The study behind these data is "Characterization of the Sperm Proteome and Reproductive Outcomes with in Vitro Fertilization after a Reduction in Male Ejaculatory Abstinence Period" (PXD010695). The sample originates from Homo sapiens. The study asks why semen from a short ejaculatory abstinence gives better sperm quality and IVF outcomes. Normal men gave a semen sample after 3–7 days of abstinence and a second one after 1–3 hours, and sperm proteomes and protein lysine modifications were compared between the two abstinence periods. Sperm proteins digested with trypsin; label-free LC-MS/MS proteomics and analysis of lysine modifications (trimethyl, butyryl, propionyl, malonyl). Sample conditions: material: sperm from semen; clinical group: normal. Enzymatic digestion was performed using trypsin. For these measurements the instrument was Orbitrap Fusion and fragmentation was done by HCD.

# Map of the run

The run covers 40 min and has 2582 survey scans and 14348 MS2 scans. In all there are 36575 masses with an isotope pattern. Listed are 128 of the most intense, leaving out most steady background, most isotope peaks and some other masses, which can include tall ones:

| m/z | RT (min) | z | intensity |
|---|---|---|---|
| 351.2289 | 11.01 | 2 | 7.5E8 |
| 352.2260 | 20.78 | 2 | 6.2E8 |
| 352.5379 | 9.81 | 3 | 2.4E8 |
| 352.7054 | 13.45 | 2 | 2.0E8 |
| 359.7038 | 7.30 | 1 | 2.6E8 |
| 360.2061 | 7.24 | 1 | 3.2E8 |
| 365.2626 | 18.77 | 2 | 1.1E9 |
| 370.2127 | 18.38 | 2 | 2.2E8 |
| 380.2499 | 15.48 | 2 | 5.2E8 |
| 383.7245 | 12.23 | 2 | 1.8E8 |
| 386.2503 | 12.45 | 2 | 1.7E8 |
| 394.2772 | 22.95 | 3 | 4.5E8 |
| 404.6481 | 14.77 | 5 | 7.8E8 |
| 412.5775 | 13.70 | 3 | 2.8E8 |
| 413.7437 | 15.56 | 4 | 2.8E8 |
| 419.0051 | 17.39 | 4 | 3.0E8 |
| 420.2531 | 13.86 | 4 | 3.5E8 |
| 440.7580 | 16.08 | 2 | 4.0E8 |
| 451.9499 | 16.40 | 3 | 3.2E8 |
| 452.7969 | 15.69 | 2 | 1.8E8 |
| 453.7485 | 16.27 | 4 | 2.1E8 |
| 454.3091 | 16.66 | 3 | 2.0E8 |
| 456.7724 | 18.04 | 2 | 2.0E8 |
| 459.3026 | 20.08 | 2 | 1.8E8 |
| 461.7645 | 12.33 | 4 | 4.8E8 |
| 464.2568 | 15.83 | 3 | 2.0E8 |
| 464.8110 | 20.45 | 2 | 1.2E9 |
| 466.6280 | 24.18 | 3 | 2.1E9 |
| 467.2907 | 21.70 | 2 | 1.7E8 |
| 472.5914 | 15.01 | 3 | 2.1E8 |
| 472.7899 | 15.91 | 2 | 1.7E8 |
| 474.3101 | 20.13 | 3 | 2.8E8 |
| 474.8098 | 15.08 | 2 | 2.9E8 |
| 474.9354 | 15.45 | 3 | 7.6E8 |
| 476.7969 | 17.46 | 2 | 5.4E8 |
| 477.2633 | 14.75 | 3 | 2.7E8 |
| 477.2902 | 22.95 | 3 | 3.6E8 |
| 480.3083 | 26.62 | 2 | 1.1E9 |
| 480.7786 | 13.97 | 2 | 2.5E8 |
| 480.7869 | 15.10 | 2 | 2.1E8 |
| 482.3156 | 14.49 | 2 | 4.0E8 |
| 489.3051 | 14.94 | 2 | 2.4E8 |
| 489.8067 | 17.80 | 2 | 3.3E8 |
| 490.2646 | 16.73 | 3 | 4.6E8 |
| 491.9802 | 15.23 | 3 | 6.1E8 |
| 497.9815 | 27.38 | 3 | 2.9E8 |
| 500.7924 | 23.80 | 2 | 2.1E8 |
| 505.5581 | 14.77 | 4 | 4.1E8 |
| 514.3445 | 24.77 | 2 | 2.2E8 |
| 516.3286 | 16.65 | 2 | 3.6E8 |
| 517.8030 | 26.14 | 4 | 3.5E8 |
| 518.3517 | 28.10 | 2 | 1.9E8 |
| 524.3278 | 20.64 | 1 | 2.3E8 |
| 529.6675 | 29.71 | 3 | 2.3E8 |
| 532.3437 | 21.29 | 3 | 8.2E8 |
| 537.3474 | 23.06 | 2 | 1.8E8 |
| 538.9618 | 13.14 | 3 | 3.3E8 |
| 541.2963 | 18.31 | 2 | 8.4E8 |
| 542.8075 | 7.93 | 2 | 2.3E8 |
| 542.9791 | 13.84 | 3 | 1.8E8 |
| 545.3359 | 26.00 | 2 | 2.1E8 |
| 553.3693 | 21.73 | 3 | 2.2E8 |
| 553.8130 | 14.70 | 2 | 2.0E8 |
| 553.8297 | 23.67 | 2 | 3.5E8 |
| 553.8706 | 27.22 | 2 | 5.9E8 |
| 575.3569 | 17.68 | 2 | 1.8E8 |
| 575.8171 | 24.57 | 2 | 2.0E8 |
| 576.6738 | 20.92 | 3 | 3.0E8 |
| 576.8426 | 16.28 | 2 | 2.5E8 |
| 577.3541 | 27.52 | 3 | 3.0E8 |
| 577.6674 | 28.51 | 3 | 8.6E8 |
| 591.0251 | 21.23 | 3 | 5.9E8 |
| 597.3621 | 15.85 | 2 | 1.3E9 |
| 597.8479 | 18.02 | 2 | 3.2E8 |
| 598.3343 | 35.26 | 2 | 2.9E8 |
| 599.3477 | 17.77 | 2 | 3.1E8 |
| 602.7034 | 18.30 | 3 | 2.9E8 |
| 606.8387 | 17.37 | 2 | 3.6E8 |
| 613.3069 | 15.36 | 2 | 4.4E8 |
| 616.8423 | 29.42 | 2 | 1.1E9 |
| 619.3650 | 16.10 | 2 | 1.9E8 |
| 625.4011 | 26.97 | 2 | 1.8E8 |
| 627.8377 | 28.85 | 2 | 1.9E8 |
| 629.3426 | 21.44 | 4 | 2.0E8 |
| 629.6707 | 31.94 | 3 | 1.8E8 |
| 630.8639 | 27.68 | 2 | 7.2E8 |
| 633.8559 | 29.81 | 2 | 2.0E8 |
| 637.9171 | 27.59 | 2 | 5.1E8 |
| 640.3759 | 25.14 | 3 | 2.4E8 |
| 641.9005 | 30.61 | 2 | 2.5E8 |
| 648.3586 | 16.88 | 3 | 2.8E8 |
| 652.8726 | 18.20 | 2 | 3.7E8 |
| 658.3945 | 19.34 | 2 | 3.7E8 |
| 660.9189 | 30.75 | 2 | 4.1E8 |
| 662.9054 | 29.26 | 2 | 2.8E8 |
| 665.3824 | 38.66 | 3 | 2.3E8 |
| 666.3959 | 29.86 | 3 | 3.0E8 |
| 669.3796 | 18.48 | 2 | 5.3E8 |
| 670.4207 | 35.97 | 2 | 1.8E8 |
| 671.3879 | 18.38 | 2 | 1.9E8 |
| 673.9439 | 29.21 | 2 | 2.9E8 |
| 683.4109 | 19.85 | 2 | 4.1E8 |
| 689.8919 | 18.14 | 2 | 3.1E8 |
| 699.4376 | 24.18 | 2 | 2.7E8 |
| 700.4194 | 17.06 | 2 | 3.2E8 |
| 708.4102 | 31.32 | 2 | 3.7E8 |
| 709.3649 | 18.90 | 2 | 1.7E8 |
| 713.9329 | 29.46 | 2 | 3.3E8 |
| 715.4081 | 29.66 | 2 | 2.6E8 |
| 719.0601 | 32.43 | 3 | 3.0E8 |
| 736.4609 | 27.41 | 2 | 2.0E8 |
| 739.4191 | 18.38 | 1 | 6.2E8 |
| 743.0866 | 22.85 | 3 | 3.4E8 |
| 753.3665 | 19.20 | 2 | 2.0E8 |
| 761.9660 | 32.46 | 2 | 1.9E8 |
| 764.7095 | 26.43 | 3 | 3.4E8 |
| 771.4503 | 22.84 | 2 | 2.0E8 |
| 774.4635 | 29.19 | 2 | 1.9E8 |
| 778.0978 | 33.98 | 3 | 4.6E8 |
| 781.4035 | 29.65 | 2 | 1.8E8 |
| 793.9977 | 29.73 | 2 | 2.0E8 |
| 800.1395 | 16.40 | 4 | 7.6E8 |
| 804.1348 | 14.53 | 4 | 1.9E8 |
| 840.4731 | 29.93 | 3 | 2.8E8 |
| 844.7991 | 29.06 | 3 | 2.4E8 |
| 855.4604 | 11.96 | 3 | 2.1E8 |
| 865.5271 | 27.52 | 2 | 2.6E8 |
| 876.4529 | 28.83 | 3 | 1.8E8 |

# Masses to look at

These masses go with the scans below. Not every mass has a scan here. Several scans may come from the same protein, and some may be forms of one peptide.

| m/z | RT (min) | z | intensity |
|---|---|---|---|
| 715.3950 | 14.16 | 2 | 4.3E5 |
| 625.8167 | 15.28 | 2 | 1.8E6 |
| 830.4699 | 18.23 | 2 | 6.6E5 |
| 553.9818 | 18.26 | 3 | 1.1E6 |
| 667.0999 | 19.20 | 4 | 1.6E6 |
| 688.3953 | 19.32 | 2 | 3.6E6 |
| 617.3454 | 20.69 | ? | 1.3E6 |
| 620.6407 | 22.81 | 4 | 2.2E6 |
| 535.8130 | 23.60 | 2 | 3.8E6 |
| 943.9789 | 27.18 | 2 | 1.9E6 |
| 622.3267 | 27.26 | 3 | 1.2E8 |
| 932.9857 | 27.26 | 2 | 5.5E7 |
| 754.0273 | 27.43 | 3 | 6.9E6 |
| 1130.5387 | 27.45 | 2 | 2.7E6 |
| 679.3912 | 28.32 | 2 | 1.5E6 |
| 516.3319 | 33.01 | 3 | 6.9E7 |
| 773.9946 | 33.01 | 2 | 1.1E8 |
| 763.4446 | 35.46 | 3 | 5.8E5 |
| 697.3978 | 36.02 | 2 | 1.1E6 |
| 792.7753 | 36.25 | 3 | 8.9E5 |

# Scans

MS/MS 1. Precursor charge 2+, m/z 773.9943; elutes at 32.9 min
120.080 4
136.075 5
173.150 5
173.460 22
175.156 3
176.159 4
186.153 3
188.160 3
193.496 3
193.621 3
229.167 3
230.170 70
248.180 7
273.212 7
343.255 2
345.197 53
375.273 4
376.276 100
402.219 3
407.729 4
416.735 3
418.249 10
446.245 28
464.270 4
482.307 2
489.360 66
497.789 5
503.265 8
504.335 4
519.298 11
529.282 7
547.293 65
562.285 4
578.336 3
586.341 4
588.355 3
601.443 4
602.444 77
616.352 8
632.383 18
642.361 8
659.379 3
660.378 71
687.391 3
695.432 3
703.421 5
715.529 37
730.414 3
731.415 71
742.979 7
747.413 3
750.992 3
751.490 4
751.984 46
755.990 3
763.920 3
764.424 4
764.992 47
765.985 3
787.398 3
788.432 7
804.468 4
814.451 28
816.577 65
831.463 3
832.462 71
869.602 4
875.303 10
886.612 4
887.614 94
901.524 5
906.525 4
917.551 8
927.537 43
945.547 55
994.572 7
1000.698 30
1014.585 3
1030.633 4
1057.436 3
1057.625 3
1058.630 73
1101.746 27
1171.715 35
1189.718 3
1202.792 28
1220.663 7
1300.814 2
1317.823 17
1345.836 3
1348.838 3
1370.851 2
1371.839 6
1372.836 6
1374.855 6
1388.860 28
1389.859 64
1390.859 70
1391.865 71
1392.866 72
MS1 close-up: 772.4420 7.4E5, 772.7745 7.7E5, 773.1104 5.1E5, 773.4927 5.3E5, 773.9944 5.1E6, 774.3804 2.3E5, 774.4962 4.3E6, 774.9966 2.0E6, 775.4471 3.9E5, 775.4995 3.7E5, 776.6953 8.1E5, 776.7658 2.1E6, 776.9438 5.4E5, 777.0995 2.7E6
Best hit: (tmt)-DTTIATILLK(tmt) (very high, 99%)
Source protein: A-kinase anchor protein 3 (AKAP3, O75969)
Peak identities: 376.276 -> y1, 489.360 -> y2, 602.444 -> y3, 715.529 -> y4, 816.577 -> y5, 887.614 -> y6, 1000.698 -> y7, 1101.746 -> y8, 1202.792 -> y9, 345.197 -> b1, 446.245 -> b2, 547.293 -> b3, 660.378 -> b4, 731.415 -> b5, 832.462 -> b6, 945.547 -> b7, 1058.630 -> b8, 1171.715 -> b9, 869.602 -> y6-H2O, 529.282 -> b3-H2O, 642.361 -> b4-H2O, 814.451 -> b6-H2O, 927.537 -> b7-H2O, 418.249 -> a2, 519.298 -> a3, 632.383 -> a4, 703.421 -> a5, 804.468 -> a6, 917.551 -> a7, 1030.633 -> a8, 764.992 -> precursor-H2O++, 230.170 -> cleaved tag

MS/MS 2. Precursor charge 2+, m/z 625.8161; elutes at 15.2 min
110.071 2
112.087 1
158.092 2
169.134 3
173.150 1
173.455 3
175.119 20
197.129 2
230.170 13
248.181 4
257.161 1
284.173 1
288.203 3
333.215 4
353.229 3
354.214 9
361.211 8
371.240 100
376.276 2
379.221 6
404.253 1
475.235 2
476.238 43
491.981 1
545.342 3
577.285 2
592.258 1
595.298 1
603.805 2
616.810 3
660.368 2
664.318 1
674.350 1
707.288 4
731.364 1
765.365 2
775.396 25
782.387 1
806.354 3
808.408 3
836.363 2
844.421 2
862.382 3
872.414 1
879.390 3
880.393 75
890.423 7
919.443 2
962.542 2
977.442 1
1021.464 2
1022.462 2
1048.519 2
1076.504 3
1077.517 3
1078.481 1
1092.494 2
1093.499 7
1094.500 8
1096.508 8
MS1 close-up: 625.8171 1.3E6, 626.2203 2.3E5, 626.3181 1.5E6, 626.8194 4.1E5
Best hit: (tmt)-MDTSTDPVR (very high, 99%)
Source protein: A-kinase anchor protein 3 (AKAP3, O75969)
Peak identities: 175.119 -> y1, 371.240 -> y3, 674.350 -> y6, 775.396 -> y7, 890.423 -> y8, 361.211 -> b1, 476.238 -> b2, 577.285 -> b3, 664.318 -> b4, 765.365 -> b5, 880.393 -> b6, 977.442 -> b7, 1076.504 -> b8, 158.092 -> y1-NH3, 257.161 -> y2-NH3, 353.229 -> y3-H2O, 354.214 -> y3-NH3, 872.414 -> y8-H2O, 862.382 -> b6-H2O, 333.215 -> a1, 1048.519 -> a8, 616.810 -> precursor-H2O++, 169.134 -> internal-PV-CO, 197.129 -> internal-PV, 112.087 -> Imm-R-NH3, 230.170 -> cleaved tag
Looks chimeric with: (tmt)-SC(cam)DDVITGR [z=2] - 545.342 -> y5, 592.258 -> b3, 660.368 -> y6, 707.288 -> b4, 806.354 -> b5, 919.443 -> b6, 1077.517 -> b8

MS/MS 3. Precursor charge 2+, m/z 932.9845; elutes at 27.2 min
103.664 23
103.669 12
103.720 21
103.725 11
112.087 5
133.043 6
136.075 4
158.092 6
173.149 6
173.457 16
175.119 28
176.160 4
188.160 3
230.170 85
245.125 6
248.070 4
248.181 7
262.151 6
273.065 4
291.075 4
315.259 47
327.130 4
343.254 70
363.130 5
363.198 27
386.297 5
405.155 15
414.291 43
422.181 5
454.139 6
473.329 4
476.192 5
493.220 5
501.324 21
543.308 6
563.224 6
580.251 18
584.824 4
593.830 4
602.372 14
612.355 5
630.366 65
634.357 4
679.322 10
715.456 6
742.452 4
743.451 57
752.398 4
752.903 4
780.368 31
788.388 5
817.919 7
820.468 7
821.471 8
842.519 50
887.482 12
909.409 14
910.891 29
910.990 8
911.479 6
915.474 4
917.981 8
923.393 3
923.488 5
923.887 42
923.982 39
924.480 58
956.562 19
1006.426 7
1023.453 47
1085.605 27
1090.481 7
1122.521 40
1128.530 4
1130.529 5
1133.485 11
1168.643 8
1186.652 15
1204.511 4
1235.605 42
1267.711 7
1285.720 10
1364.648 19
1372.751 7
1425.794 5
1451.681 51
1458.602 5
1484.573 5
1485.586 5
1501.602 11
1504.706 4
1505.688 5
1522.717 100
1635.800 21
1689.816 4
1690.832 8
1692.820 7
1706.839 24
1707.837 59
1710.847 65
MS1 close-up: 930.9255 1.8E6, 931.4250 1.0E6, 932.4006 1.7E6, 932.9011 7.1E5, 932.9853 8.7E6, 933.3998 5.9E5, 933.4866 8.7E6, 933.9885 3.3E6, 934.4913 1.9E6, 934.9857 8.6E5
Best hit: (tmt)-IASELVNETVSAC(cam)SR (very high, 99%)
Source protein: A-kinase anchor protein 3 (AKAP3, O75969)
Peak identities: 175.119 -> y1, 262.151 -> y2, 422.181 -> y3, 493.220 -> y4, 580.251 -> y5, 679.322 -> y6, 780.368 -> y7, 909.409 -> y8, 1023.453 -> y9, 1122.521 -> y10, 1235.605 -> y11, 1364.648 -> y12, 1451.681 -> y13, 1522.717 -> y14, 343.254 -> b1, 414.291 -> b2, 501.324 -> b3, 630.366 -> b4, 743.451 -> b5, 842.519 -> b6, 956.562 -> b7, 1085.605 -> b8, 1186.652 -> b9, 1285.720 -> b10, 1372.751 -> b11, 158.092 -> y1-NH3, 245.125 -> y2-NH3, 405.155 -> y3-NH3, 476.192 -> y4-NH3, 563.224 -> y5-NH3, 1006.426 -> y9-NH3, 1504.706 -> y14-H2O, 1505.688 -> y14-NH3, 612.355 -> b4-H2O, 1168.643 -> b9-H2O, 1267.711 -> b10-H2O, 315.259 -> a1, 386.297 -> a2, 473.329 -> a3, 602.372 -> a4, 715.456 -> a5, 923.982 -> precursor-H2O++, 924.480 -> precursor-NH3++, 248.070 -> internal-C(cam)S, 112.087 -> Imm-R-NH3, 133.043 -> Imm-C(cam), 230.170 -> cleaved tag

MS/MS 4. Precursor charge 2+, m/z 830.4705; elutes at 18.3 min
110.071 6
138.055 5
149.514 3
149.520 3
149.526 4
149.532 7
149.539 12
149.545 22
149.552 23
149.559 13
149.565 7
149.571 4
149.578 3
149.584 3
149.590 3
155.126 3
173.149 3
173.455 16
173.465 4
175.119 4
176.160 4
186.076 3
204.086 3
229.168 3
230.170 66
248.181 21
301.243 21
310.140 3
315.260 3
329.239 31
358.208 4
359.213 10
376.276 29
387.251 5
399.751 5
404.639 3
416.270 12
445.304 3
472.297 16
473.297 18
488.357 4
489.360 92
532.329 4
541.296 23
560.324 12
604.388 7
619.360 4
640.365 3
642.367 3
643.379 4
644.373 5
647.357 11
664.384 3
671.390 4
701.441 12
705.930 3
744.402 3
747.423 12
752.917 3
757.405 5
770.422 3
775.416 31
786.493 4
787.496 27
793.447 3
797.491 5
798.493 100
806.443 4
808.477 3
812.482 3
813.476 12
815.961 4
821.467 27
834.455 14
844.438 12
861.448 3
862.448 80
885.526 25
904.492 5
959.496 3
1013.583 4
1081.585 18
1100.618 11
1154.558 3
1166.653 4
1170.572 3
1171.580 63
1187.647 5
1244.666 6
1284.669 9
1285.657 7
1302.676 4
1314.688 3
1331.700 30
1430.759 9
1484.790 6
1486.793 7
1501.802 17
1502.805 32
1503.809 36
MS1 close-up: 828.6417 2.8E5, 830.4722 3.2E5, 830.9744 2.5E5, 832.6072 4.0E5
Best hit: (tmt)-VSGSSQSPPN(deam)LK(tmt) (very high, 99%)
Source protein: A-kinase anchor protein 3 (AKAP3, O75969)
Peak identities: 376.276 -> y1, 489.360 -> y2, 604.388 -> y3, 701.441 -> y4, 798.493 -> y5, 885.526 -> y6, 1013.583 -> y7, 1100.618 -> y8, 1187.647 -> y9, 1244.666 -> y10, 1331.700 -> y11, 329.239 -> b1, 416.270 -> b2, 473.297 -> b3, 560.324 -> b4, 647.357 -> b5, 775.416 -> b6, 862.448 -> b7, 959.496 -> b8, 1171.580 -> b10, 1284.669 -> b11, 757.405 -> b6-H2O, 844.438 -> b7-H2O, 1154.558 -> b10-NH3, 301.243 -> a1, 532.329 -> a4, 619.360 -> a5, 747.423 -> a6, 834.455 -> a7, 821.467 -> precursor-H2O++, 310.140 -> internal-PPN(deam), 230.170 -> cleaved tag

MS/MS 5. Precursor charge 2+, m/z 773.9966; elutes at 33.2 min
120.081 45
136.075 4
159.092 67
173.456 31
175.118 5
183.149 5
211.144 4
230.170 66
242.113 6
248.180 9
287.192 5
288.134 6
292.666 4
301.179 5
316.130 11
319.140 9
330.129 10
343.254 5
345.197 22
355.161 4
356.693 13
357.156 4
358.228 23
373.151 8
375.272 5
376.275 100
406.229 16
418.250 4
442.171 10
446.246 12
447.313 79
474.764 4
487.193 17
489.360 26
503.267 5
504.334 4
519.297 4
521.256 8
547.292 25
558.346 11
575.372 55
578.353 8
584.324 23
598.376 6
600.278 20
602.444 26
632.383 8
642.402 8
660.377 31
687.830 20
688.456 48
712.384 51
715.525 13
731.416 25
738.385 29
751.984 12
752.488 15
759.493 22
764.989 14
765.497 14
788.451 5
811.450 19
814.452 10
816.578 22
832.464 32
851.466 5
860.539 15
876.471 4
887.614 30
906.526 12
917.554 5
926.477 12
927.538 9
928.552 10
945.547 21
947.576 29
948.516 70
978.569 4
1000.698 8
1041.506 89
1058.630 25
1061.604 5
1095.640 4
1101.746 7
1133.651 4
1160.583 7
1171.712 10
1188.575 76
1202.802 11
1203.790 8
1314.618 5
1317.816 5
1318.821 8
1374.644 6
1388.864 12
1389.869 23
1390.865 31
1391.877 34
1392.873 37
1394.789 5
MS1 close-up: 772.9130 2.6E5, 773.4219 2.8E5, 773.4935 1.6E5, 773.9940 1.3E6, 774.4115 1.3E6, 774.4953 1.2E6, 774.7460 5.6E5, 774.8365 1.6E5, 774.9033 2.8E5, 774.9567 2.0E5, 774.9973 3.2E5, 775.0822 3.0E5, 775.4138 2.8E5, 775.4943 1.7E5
The same precursor as scan 1 and at about the same time. Recurring here: that scan's y2, y3, y4, y5, y6, y7, y8 and y9.
Best hit: (tmt)-DTTIATILLK(tmt) (very high, 99%)
Source protein: A-kinase anchor protein 3 (AKAP3, O75969)
Peak identities: 376.275 -> y1, 489.360 -> y2, 602.444 -> y3, 715.525 -> y4, 816.578 -> y5, 887.614 -> y6, 1000.698 -> y7, 1101.746 -> y8, 1202.802 -> y9, 345.197 -> b1, 446.246 -> b2, 547.292 -> b3, 660.377 -> b4, 731.416 -> b5, 832.464 -> b6, 945.547 -> b7, 1058.630 -> b8, 1171.712 -> b9, 814.452 -> b6-H2O, 927.538 -> b7-H2O, 418.250 -> a2, 519.297 -> a3, 632.383 -> a4, 917.554 -> a7, 764.989 -> precursor-H2O++, 230.170 -> cleaved tag, 765.497 -> precursor-H2O++ M+1

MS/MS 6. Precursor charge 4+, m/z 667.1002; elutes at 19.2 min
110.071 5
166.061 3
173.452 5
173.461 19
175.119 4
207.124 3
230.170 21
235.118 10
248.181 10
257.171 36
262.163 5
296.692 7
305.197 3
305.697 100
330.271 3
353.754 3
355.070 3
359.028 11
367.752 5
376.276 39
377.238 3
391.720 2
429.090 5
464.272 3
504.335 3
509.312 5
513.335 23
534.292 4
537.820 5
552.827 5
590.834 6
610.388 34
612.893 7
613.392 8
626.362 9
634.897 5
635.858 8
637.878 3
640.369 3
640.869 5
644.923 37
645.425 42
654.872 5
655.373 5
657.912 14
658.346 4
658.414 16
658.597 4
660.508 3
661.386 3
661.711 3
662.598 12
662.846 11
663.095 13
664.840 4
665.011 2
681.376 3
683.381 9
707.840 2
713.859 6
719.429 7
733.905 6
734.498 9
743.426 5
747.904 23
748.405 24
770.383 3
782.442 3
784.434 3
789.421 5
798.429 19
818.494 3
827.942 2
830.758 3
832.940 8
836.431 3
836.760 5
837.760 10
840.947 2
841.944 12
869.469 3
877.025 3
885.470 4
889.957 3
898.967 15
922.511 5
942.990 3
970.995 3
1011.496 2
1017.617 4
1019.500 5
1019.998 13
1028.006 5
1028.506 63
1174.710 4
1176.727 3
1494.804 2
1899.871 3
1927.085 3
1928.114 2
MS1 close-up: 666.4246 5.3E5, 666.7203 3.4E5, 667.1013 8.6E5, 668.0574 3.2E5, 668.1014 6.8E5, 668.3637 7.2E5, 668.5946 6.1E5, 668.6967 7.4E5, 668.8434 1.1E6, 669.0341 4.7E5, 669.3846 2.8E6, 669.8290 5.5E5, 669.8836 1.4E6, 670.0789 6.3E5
Best hit: (tmt)-FK(tmt)PGESFGGETSNSGDPHK(tmt) (very high, 99%)
Source protein: A-kinase anchor protein 3 (AKAP3, O75969)
Peak identities: 376.276 -> y1, 513.335 -> y2, 257.171 -> y2++, 610.388 -> y3, 305.697 -> y3++, 782.442 -> y5, 391.720 -> y5++, 869.469 -> y6, 707.840 -> y12++, 377.238 -> b1, 734.498 -> b2, 367.752 -> b2++, 1017.617 -> b5, 509.312 -> b5++, 552.827 -> b6++, 626.362 -> b7++, 654.872 -> b8++, 683.381 -> b9++, 1494.804 -> b10, 747.904 -> b10++, 798.429 -> b11++, 841.944 -> b12++, 898.967 -> b13++, 970.995 -> b15++, 1028.506 -> b16++, 789.421 -> b11-H2O++, 832.940 -> b12-H2O++, 889.957 -> b13-H2O++, 1019.500 -> b16-H2O++, 1019.998 -> b16-NH3++, 662.598 -> precursor-H2O++++, 662.846 -> precursor-NH3++++, 207.124 -> internal-PH-CO, 235.118 -> internal-PH, 110.071 -> Imm-H, 230.170 -> cleaved tag, 655.373 -> b8++ M+1, 663.095 -> precursor-NH3++++ M+1, 748.405 -> b10++ M+1

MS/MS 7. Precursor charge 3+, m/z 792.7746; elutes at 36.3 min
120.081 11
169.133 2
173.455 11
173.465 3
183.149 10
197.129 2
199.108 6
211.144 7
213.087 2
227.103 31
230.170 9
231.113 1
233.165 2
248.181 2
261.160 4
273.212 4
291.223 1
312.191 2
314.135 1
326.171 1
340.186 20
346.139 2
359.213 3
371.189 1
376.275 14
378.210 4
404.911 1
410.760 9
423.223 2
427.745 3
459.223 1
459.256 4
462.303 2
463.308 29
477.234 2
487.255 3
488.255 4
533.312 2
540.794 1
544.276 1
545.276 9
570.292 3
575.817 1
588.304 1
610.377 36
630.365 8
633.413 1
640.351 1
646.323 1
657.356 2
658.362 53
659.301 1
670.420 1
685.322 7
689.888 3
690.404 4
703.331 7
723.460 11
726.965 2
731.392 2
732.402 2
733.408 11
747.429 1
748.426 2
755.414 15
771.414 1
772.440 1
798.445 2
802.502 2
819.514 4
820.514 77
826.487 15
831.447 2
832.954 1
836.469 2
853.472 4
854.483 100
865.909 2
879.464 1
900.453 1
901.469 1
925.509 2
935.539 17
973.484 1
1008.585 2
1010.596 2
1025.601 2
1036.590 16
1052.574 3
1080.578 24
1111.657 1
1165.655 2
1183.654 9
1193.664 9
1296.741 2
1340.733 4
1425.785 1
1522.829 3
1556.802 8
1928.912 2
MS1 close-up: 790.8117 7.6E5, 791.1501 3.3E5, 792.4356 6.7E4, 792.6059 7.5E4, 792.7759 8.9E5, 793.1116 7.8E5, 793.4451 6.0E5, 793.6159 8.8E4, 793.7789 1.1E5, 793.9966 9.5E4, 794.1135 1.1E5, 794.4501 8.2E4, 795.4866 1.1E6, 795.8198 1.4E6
Best hit: (tmt)-EEGLPVPELFTDPLFSK(tmt) (very high, 99%)
Source protein: Peroxisomal carnitine O-octanoyltransferase (CROT, Q9UKG9)
Peak identities: 376.275 -> y1, 463.308 -> y2, 610.377 -> y3, 723.460 -> y4, 820.514 -> y5, 410.760 -> y5++, 935.539 -> y6, 1036.590 -> y7, 1183.654 -> y8, 1296.741 -> y9, 1425.785 -> y10, 1522.829 -> y11, 359.213 -> b1, 488.255 -> b2, 545.276 -> b3, 658.362 -> b4, 755.414 -> b5, 854.483 -> b6, 1080.578 -> b8, 1193.664 -> b9, 1340.733 -> b10, 1556.802 -> b12, 802.502 -> y5-H2O, 1165.655 -> y8-H2O, 640.351 -> b4-H2O, 836.469 -> b6-H2O, 630.365 -> a4, 826.487 -> a6, 169.133 -> internal-PV-CO, 183.149 -> internal-LP-CO, 197.129 -> internal-PV, 199.108 -> internal-PE-CO, 211.144 -> internal-LP, 213.087 -> internal-DP, 227.103 -> internal-PE, 233.165 -> internal-LF-CO, 261.160 -> internal-LF, 314.135 -> internal-TDP, 326.171 -> internal-VPE, 340.186 -> internal-PEL, 423.223 -> internal-PVPE, 477.234 -> internal-LFTD, 487.255 -> internal-PELF, 588.304 -> internal-PELFT, 703.331 -> internal-PELFTD, 120.081 -> Imm-F, 230.170 -> cleaved tag

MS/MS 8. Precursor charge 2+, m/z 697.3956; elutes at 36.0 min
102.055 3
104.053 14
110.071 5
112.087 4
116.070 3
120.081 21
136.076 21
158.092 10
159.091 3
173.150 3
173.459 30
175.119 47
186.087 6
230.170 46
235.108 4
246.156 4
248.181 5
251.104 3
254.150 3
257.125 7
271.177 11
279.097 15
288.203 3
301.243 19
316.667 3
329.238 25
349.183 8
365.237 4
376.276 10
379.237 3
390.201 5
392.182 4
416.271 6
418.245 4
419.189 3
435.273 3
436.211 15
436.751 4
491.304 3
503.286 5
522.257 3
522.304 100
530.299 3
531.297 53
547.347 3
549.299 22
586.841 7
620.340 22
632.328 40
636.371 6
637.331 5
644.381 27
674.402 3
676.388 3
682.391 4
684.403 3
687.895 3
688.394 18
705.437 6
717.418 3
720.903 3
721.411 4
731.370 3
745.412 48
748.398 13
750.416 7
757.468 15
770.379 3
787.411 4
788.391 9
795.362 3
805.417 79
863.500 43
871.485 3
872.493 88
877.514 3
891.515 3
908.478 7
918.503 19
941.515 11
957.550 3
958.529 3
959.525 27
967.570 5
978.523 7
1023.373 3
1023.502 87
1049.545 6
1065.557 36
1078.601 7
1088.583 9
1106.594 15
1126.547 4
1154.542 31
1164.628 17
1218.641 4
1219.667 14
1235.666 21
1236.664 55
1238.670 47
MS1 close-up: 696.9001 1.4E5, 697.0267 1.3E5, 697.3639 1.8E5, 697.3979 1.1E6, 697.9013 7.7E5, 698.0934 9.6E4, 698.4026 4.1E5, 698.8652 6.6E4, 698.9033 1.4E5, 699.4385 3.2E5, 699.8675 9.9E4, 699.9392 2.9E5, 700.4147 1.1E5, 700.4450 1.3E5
Best hit: (tmt)-VSDLIDSFLR (very high, 99%)
Source protein: A-kinase anchor protein 3 (AKAP3, O75969)
Peak identities: 175.119 -> y1, 288.203 -> y2, 435.273 -> y3, 522.304 -> y4, 637.331 -> y5, 750.416 -> y6, 863.500 -> y7, 978.523 -> y8, 1065.557 -> y9, 329.238 -> b1, 416.271 -> b2, 531.297 -> b3, 644.381 -> b4, 757.468 -> b5, 872.493 -> b6, 959.525 -> b7, 1106.594 -> b8, 1219.667 -> b9, 158.092 -> y1-NH3, 271.177 -> y2-NH3, 418.245 -> y3-NH3, 941.515 -> b7-H2O, 1088.583 -> b8-H2O, 301.243 -> a1, 1078.601 -> a8, 688.394 -> precursor-H2O++, 235.108 -> internal-SF, 112.087 -> Imm-R-NH3, 120.081 -> Imm-F, 230.170 -> cleaved tag

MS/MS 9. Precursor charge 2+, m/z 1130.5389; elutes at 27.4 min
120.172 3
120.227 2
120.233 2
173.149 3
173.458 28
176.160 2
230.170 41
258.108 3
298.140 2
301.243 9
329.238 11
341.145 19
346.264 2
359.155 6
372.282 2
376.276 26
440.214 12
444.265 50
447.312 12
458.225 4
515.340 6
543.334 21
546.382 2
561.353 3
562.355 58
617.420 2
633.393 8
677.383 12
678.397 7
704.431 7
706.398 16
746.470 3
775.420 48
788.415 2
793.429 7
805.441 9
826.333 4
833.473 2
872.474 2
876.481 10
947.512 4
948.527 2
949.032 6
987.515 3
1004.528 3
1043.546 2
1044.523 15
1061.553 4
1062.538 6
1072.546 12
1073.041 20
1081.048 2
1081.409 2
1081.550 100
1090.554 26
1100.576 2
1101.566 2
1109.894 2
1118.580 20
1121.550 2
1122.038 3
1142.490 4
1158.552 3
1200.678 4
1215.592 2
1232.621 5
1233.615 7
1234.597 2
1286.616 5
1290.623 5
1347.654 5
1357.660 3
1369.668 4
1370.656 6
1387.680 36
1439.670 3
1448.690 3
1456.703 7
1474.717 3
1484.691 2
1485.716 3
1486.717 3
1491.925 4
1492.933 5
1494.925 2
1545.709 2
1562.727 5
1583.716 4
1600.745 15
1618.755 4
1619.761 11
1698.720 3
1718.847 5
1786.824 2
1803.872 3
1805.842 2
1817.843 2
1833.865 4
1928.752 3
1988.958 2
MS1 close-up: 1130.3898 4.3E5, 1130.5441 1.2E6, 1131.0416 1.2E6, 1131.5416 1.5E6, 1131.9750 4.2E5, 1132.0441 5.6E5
Best hit: (tmt)-VDVYS(ph)PGDNQAQDWK(tmt) (very high, 99%)
Source protein: A-kinase anchor protein 3 (AKAP3, O75969)
Peak identities: 376.276 -> y1, 562.355 -> y2, 677.383 -> y3, 805.441 -> y4, 876.481 -> y5, 1004.528 -> y6, 1118.580 -> y7, 1233.615 -> y8, 1290.623 -> y9, 1387.680 -> y10, 329.238 -> b1, 444.265 -> b2, 543.334 -> b3, 706.398 -> b4, 1142.490 -> b8, 1698.720 -> b13, 788.415 -> y4-NH3, 987.515 -> y6-NH3, 1100.576 -> y7-H2O, 1215.592 -> y8-H2O, 1369.668 -> y10-H2O, 1370.656 -> y10-NH3, 1456.703 -> y11-H3PO4, 1619.761 -> y12-H3PO4, 1718.847 -> y13-H3PO4, 1833.865 -> y14-H3PO4, 775.420 -> b5-H3PO4, 872.474 -> b6-H3PO4, 1044.523 -> b8-H3PO4, 1158.552 -> b9-H3PO4, 1286.616 -> b10-H3PO4, 1357.660 -> b11-H3PO4, 1485.716 -> b12-H3PO4, 1600.745 -> b13-H3PO4, 1786.824 -> b14-H3PO4, 301.243 -> a1, 515.340 -> a3, 1081.550 -> precursor-H3PO4++, 230.170 -> cleaved tag, 1486.717 -> b12-H3PO4 M+1

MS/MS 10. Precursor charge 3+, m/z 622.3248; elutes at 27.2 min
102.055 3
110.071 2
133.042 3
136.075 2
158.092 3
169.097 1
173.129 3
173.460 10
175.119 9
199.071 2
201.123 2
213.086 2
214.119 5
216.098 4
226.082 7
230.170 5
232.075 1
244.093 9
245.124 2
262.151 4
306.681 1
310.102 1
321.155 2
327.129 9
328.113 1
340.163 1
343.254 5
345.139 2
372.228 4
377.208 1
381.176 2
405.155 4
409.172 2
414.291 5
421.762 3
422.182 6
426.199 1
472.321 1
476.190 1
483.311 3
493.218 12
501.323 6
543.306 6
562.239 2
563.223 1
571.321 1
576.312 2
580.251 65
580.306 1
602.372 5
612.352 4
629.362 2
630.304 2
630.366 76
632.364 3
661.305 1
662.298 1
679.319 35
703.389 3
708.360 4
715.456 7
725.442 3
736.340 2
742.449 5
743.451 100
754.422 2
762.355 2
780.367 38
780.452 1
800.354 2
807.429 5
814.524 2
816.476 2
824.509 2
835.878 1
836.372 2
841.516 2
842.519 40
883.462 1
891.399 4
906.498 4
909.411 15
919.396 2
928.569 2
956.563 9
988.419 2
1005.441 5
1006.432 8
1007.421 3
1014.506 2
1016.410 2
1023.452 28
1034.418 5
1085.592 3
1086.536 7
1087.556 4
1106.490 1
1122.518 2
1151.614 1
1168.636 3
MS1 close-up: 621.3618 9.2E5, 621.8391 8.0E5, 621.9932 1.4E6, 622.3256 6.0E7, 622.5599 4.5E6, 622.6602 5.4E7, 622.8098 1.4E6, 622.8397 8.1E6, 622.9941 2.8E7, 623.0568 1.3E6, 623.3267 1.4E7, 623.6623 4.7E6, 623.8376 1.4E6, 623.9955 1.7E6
Same neutral mass as scan 3, in a different charge state and at about the same time. Shared peaks include scan 3's y3, y4, y5, y6, y7, y8, y9 and y10.
Best hit: (tmt)-IASELVNETVSAC(cam)SR (very high, 99%)
Source protein: A-kinase anchor protein 3 (AKAP3, O75969)
Peak identities: 175.119 -> y1, 262.151 -> y2, 422.182 -> y3, 493.218 -> y4, 580.251 -> y5, 679.319 -> y6, 340.163 -> y6++, 780.367 -> y7, 909.411 -> y8, 1023.452 -> y9, 1122.518 -> y10, 343.254 -> b1, 414.291 -> b2, 501.323 -> b3, 630.366 -> b4, 743.451 -> b5, 842.519 -> b6, 956.563 -> b7, 158.092 -> y1-NH3, 245.124 -> y2-NH3, 405.155 -> y3-NH3, 476.190 -> y4-NH3, 562.239 -> y5-H2O, 563.223 -> y5-NH3, 661.305 -> y6-H2O, 662.298 -> y6-NH3, 762.355 -> y7-H2O, 891.399 -> y8-H2O, 1005.441 -> y9-H2O, 1006.432 -> y9-NH3, 483.311 -> b3-H2O, 612.352 -> b4-H2O, 725.442 -> b5-H2O, 824.509 -> b6-H2O, 1168.636 -> b9-H2O, 602.372 -> a4, 715.456 -> a5, 814.524 -> a6, 928.569 -> a7, 173.129 -> internal-TV-CO, 201.123 -> internal-TV, 214.119 -> internal-VN, 216.098 -> internal-NE-CO, 226.082 -> internal-NE-H2O, 232.075 -> internal-AC(cam), 244.093 -> internal-NE, 327.129 -> internal-NET-H2O, 345.139 -> internal-NET, 102.055 -> Imm-E, 133.042 -> Imm-C(cam), 230.170 -> cleaved tag
Looks chimeric with: (tmt)-MEAFVVYR [z=2] - 708.360 -> b4, 754.422 -> y6, 807.429 -> b5, 883.462 -> y7, 906.498 -> b6

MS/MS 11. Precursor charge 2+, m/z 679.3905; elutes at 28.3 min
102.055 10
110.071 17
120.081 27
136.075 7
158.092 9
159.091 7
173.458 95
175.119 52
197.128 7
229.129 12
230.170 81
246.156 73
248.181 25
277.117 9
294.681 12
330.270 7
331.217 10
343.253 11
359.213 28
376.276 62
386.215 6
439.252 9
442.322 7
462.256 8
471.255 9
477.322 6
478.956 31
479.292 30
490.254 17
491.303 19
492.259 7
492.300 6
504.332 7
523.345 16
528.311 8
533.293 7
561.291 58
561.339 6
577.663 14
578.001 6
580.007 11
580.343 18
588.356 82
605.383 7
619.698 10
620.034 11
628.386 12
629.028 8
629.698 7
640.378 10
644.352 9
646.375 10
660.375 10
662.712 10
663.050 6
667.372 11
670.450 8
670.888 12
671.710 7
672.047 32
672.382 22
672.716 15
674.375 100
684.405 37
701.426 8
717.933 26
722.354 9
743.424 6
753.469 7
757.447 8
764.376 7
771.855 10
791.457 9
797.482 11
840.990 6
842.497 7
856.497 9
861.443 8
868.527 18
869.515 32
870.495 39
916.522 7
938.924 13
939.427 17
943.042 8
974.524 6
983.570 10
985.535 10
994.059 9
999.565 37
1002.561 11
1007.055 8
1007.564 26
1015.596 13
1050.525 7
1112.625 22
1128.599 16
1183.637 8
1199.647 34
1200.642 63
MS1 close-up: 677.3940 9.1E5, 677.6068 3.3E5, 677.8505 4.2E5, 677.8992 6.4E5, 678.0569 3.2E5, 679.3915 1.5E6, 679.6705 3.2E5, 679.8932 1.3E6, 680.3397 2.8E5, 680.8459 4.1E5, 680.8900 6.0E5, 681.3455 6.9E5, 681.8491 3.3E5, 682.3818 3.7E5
Best hit: (tmt)-EMAIPVLEAR (very high, 99%)
Source protein: Delta-1-pyrroline-5-carboxylate synthase (ALDH18A1, P54886)
Peak identities: 175.119 -> y1, 246.156 -> y2, 684.405 -> y6, 797.482 -> y7, 868.527 -> y8, 999.565 -> y9, 359.213 -> b1, 490.254 -> b2, 561.291 -> b3, 674.375 -> b4, 870.495 -> b6, 1112.625 -> b8, 158.092 -> y1-NH3, 229.129 -> y2-NH3, 471.255 -> y4-NH3, 667.372 -> y6-NH3, 331.217 -> a1, 462.256 -> a2, 533.293 -> a3, 646.375 -> a4, 842.497 -> a6, 439.252 -> internal-PVLE, 102.055 -> Imm-E, 230.170 -> cleaved tag

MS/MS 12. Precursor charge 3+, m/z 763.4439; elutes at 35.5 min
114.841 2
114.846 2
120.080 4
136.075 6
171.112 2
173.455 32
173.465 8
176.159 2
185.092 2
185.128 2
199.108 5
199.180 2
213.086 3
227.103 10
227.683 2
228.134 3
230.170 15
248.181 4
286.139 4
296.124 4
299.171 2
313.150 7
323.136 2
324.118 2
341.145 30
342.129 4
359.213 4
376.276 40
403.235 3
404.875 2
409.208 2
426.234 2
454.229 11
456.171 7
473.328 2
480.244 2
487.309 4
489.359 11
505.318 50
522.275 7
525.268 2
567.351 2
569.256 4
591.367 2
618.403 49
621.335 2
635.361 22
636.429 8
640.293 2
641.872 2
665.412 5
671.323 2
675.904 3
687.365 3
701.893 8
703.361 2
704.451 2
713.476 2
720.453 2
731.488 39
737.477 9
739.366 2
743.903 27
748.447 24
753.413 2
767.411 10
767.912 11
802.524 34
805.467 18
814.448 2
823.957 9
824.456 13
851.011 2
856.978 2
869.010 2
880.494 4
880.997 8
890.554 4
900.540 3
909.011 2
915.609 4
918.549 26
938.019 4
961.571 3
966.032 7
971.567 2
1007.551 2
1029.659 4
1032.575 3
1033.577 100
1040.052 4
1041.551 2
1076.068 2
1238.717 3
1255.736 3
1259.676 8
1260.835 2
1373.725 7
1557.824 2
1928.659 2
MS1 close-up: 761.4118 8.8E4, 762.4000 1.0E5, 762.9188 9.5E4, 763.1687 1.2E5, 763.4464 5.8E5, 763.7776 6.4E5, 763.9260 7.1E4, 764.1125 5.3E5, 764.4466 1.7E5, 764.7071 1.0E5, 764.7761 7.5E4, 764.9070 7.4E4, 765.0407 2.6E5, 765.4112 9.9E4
Best hit: (tmt)-EYLIGLDPENLALLEK(tmt) (very high, 99%)
Source protein: Peroxisomal carnitine O-octanoyltransferase (CROT, Q9UKG9)
Peak identities: 376.276 -> y1, 505.318 -> y2, 618.403 -> y3, 731.488 -> y4, 802.524 -> y5, 915.609 -> y6, 1029.659 -> y7, 1255.736 -> y9, 359.213 -> b1, 522.275 -> b2, 635.361 -> b3, 748.447 -> b4, 805.467 -> b5, 918.549 -> b6, 1033.577 -> b7, 1259.676 -> b9, 1373.725 -> b10, 1557.824 -> b12, 487.309 -> y2-H2O, 713.476 -> y4-H2O, 1238.717 -> y9-NH3, 900.540 -> b6-H2O, 720.453 -> a4, 890.554 -> a6, 171.112 -> internal-IG, 185.092 -> internal-DP-CO, 185.128 -> internal-LA, 199.108 -> internal-PE-CO, 213.086 -> internal-DP, 227.103 -> internal-PE, 228.134 -> internal-NL, 286.139 -> internal-GLD, 299.171 -> internal-NLA, 323.136 -> internal-PEN-H2O, 324.118 -> internal-DPE-H2O, 341.145 -> internal-PEN, 342.129 -> internal-DPE, 454.229 -> internal-PENL, 456.171 -> internal-DPEN, 525.268 -> internal-PENLA, 136.075 -> Imm-Y, 230.170 -> cleaved tag

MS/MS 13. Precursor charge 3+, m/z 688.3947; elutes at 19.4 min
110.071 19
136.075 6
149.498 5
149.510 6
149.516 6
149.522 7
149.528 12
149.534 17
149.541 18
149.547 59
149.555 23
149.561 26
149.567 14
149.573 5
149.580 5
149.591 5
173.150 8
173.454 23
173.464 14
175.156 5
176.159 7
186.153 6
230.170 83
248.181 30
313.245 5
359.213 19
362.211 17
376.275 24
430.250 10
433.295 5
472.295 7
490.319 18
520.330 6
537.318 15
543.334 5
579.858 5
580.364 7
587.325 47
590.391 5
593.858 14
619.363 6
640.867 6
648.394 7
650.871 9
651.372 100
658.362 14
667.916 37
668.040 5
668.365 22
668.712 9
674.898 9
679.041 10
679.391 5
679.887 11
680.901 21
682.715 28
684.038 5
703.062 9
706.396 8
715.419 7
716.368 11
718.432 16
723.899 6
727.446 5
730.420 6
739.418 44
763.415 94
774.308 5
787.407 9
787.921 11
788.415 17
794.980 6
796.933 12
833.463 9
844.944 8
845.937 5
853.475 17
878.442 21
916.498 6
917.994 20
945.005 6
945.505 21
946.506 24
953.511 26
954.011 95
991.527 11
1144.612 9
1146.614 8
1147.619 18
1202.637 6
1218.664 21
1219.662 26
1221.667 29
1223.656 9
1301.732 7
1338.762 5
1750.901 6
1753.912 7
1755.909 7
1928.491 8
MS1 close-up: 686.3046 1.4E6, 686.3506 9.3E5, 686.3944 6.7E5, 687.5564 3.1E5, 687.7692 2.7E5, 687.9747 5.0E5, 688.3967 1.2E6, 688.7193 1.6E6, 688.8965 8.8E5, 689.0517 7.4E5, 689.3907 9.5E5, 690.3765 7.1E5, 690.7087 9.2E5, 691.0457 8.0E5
Best hit: (tmt)-EINEK(tmt)IDGSENK(tmt) (high, 90%)
Source protein: A-kinase anchor protein 3 (AKAP3, O75969)
Peak identities: 376.275 -> y1, 490.319 -> y2, 619.363 -> y3, 706.396 -> y4, 763.415 -> y5, 878.442 -> y6, 991.527 -> y7, 674.898 -> y8++, 739.418 -> y9++, 359.213 -> b1, 472.295 -> b2, 679.391 -> b8++, 787.921 -> y10-NH3++, 682.715 -> precursor-NH3+++, 230.170 -> cleaved tag
Looks chimeric with: (tmt)-AELDEVNK(tmt) [z=2] - 430.250 -> b2, 543.334 -> b3, 658.362 -> b4, 718.432 -> y4, 787.407 -> b5, 833.463 -> y5

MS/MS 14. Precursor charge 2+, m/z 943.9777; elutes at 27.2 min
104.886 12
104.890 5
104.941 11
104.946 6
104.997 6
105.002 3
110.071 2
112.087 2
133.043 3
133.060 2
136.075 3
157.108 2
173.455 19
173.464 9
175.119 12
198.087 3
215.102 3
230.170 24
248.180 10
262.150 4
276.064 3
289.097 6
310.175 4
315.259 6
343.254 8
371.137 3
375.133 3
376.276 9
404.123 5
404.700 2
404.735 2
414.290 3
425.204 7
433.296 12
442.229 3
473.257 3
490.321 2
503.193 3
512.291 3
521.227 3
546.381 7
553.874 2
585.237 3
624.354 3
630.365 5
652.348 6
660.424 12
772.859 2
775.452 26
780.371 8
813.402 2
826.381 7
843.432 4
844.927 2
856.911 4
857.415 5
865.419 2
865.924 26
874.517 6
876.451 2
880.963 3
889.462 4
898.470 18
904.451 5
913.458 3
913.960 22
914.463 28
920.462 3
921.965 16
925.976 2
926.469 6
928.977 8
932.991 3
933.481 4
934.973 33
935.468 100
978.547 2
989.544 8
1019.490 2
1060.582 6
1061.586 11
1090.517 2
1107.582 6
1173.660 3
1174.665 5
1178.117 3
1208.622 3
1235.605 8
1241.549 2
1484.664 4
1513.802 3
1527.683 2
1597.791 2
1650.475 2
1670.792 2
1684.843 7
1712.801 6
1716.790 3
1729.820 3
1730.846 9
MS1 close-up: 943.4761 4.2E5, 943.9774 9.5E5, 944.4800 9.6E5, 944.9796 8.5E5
Compared with scan 3, this peptide measures about 21.99 Da heavier. The peaks in common include scan 3's b1, b2, y1, y2, y7 and y11. Moved by the same mass: that scan's b4 to 652.348, b7 to 978.547, b8 to 1107.582, b9 to 1208.622.
Best hit: (tmt)-IASELVNETVSAC(cam)SR and a sodium ion in place of a proton (+21.982 Da), position not fixed by the fragments (moderate, 65%)
Source protein: A-kinase anchor protein 3 (AKAP3, O75969), if the peptide is right
Peak identities: 175.119 -> y1, 262.150 -> y2, 780.371 -> y7, 1235.605 -> y11, 772.859 -> y14++, 343.254 -> b1, 414.290 -> b2, 652.348 -> b4, 978.547 -> b7, 1107.582 -> b8, 1208.622 -> b9, 1712.801 -> b14, 157.108 -> y1-H2O, 1527.683 -> y14-NH3, 315.259 -> a1, 624.354 -> a4, 1684.843 -> a14, 934.973 -> precursor-H2O++, 935.468 -> precursor-NH3++, 112.087 -> Imm-R-NH3, 133.043 -> Imm-C(cam), 230.170 -> cleaved tag

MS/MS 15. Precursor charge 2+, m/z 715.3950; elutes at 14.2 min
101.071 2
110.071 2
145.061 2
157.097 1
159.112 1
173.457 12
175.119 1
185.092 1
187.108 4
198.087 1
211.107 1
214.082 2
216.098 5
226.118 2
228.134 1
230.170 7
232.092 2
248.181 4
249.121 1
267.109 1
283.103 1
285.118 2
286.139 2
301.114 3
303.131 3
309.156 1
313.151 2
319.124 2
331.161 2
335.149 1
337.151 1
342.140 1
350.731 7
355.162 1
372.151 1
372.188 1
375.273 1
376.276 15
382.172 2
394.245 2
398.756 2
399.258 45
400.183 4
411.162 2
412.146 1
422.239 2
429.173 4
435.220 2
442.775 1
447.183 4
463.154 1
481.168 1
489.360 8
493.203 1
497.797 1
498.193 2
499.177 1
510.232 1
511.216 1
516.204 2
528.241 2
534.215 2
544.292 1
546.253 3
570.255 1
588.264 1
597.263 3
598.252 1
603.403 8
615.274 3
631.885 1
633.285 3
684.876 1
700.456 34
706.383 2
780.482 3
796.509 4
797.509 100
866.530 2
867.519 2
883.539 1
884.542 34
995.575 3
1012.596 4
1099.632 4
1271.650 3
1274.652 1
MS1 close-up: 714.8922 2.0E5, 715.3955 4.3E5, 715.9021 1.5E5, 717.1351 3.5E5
Best hit: VSGSSQSPPNLK(tmt) (very high, 99%)
Source protein: A-kinase anchor protein 3 (AKAP3, O75969)
Peak identities: 376.276 -> y1, 489.360 -> y2, 603.403 -> y3, 700.456 -> y4, 797.509 -> y5, 884.542 -> y6, 442.775 -> y6++, 1012.596 -> y7, 1099.632 -> y8, 187.108 -> b2, 331.161 -> b4, 546.253 -> b6, 633.285 -> b7, 780.482 -> y5-NH3, 866.530 -> y6-H2O, 867.519 -> y6-NH3, 995.575 -> y7-NH3, 497.797 -> y7-H2O++, 226.118 -> b3-H2O, 313.151 -> b4-H2O, 400.183 -> b5-H2O, 528.241 -> b6-H2O, 615.274 -> b7-H2O, 159.112 -> a2, 145.061 -> internal-SG, 157.097 -> internal-SP-CO, 185.092 -> internal-SP, 198.087 -> internal-SQ-H2O, 214.082 -> internal-SGS-H2O, 216.098 -> internal-SQ, 228.134 -> internal-NL, 232.092 -> internal-SGS, 285.118 -> internal-SSQ-H2O, 303.131 -> internal-SSQ, 309.156 -> internal-PPN, 319.124 -> internal-SGSS, 422.239 -> internal-PPNL, 101.071 -> Imm-Q, 230.170 -> cleaved tag

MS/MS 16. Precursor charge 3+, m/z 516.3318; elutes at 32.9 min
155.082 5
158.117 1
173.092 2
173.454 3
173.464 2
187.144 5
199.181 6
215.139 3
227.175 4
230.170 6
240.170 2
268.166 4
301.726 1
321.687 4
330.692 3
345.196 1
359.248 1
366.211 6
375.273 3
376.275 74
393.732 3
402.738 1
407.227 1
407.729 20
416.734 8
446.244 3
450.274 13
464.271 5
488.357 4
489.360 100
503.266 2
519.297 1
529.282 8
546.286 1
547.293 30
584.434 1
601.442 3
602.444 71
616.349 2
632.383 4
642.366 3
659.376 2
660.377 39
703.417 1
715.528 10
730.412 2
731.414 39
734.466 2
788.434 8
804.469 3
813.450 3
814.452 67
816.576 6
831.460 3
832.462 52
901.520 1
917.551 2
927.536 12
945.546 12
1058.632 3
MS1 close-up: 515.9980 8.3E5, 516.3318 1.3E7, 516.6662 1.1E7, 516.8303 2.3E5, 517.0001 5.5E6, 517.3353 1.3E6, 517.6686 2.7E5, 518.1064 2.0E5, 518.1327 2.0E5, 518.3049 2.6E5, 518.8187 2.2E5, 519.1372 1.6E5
The same neutral mass as scan 1, at another charge and at about the same time. Recurring here: that scan's b6, b7, b8, y1, y2, y3, y4 and y5.
Best hit: (tmt)-DTTIATILLK(tmt) (very high, 99%)
Source protein: A-kinase anchor protein 3 (AKAP3, O75969)
Peak identities: 376.275 -> y1, 489.360 -> y2, 602.444 -> y3, 301.726 -> y3++, 715.528 -> y4, 816.576 -> y5, 345.196 -> b1, 446.244 -> b2, 547.293 -> b3, 660.377 -> b4, 731.414 -> b5, 832.462 -> b6, 945.546 -> b7, 1058.632 -> b8, 359.248 -> y1-NH3, 584.434 -> y3-H2O, 529.282 -> b3-H2O, 642.366 -> b4-H2O, 814.452 -> b6-H2O, 927.536 -> b7-H2O, 519.297 -> a3, 632.383 -> a4, 703.417 -> a5, 804.469 -> a6, 917.551 -> a7, 155.082 -> internal-AT-H2O, 173.092 -> internal-AT, 187.144 -> internal-TI-CO, 199.181 -> internal-IL-CO, 215.139 -> internal-TI, 227.175 -> internal-IL, 230.170 -> cleaved tag

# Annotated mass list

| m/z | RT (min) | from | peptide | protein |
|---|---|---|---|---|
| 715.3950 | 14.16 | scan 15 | VSGSSQSPPNLK(tmt) | AKAP3 |
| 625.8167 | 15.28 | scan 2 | (tmt)-MDTSTDPVR | AKAP3 |
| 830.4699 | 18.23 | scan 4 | (tmt)-VSGSSQSPPN(deam)LK(tmt) | AKAP3 |
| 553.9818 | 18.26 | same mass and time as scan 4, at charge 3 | (tmt)-VSGSSQSPPN(deam)LK(tmt) | AKAP3 |
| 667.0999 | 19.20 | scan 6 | (tmt)-FK(tmt)PGESFGGETSNSGDPHK(tmt) | AKAP3 |
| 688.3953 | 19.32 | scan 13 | (tmt)-EINEK(tmt)IDGSENK(tmt) | AKAP3 |
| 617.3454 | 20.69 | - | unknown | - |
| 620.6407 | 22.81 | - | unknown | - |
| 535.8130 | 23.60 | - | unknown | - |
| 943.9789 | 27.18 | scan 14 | (tmt)-IASELVNETVSAC(cam)SR plus a sodium ion in place of a proton (+21.982 Da), site not determined (uncertain) | AKAP3, if the peptide is right |
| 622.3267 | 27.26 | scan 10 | (tmt)-IASELVNETVSAC(cam)SR | AKAP3 |
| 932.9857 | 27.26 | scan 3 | (tmt)-IASELVNETVSAC(cam)SR | AKAP3 |
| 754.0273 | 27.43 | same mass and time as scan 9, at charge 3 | (tmt)-VDVYS(ph)PGDNQAQDWK(tmt) | AKAP3 |
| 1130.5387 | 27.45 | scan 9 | (tmt)-VDVYS(ph)PGDNQAQDWK(tmt) | AKAP3 |
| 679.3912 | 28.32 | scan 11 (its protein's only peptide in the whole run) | (tmt)-EMAIPVLEAR | ALDH18A1 (rests on one peptide) |
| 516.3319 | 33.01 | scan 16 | (tmt)-DTTIATILLK(tmt) | AKAP3 |
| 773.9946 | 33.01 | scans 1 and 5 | (tmt)-DTTIATILLK(tmt) | AKAP3 |
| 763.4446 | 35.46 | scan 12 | (tmt)-EYLIGLDPENLALLEK(tmt) | CROT |
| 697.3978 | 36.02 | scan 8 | (tmt)-VSDLIDSFLR | AKAP3 |
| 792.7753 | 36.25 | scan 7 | (tmt)-EEGLPVPELFTDPLFSK(tmt) | CROT |

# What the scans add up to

- Scans 1, 2, 3, 4, 5, 6, 8, 9, 10, 13, 15 and 16: 8 peptides of A-kinase anchor protein 3 (AKAP3, O75969). These scans cover residues 17-40, 61-79, 142-153, 174-188, 202-213, 310-319 and 330-339 of its 853 residues. Scan 14 may belong here too.
- Scans 7 and 12: 2 peptides of Peroxisomal carnitine O-octanoyltransferase (CROT, Q9UKG9). These scans cover residues 253-268 and 516-532 of its 612 residues.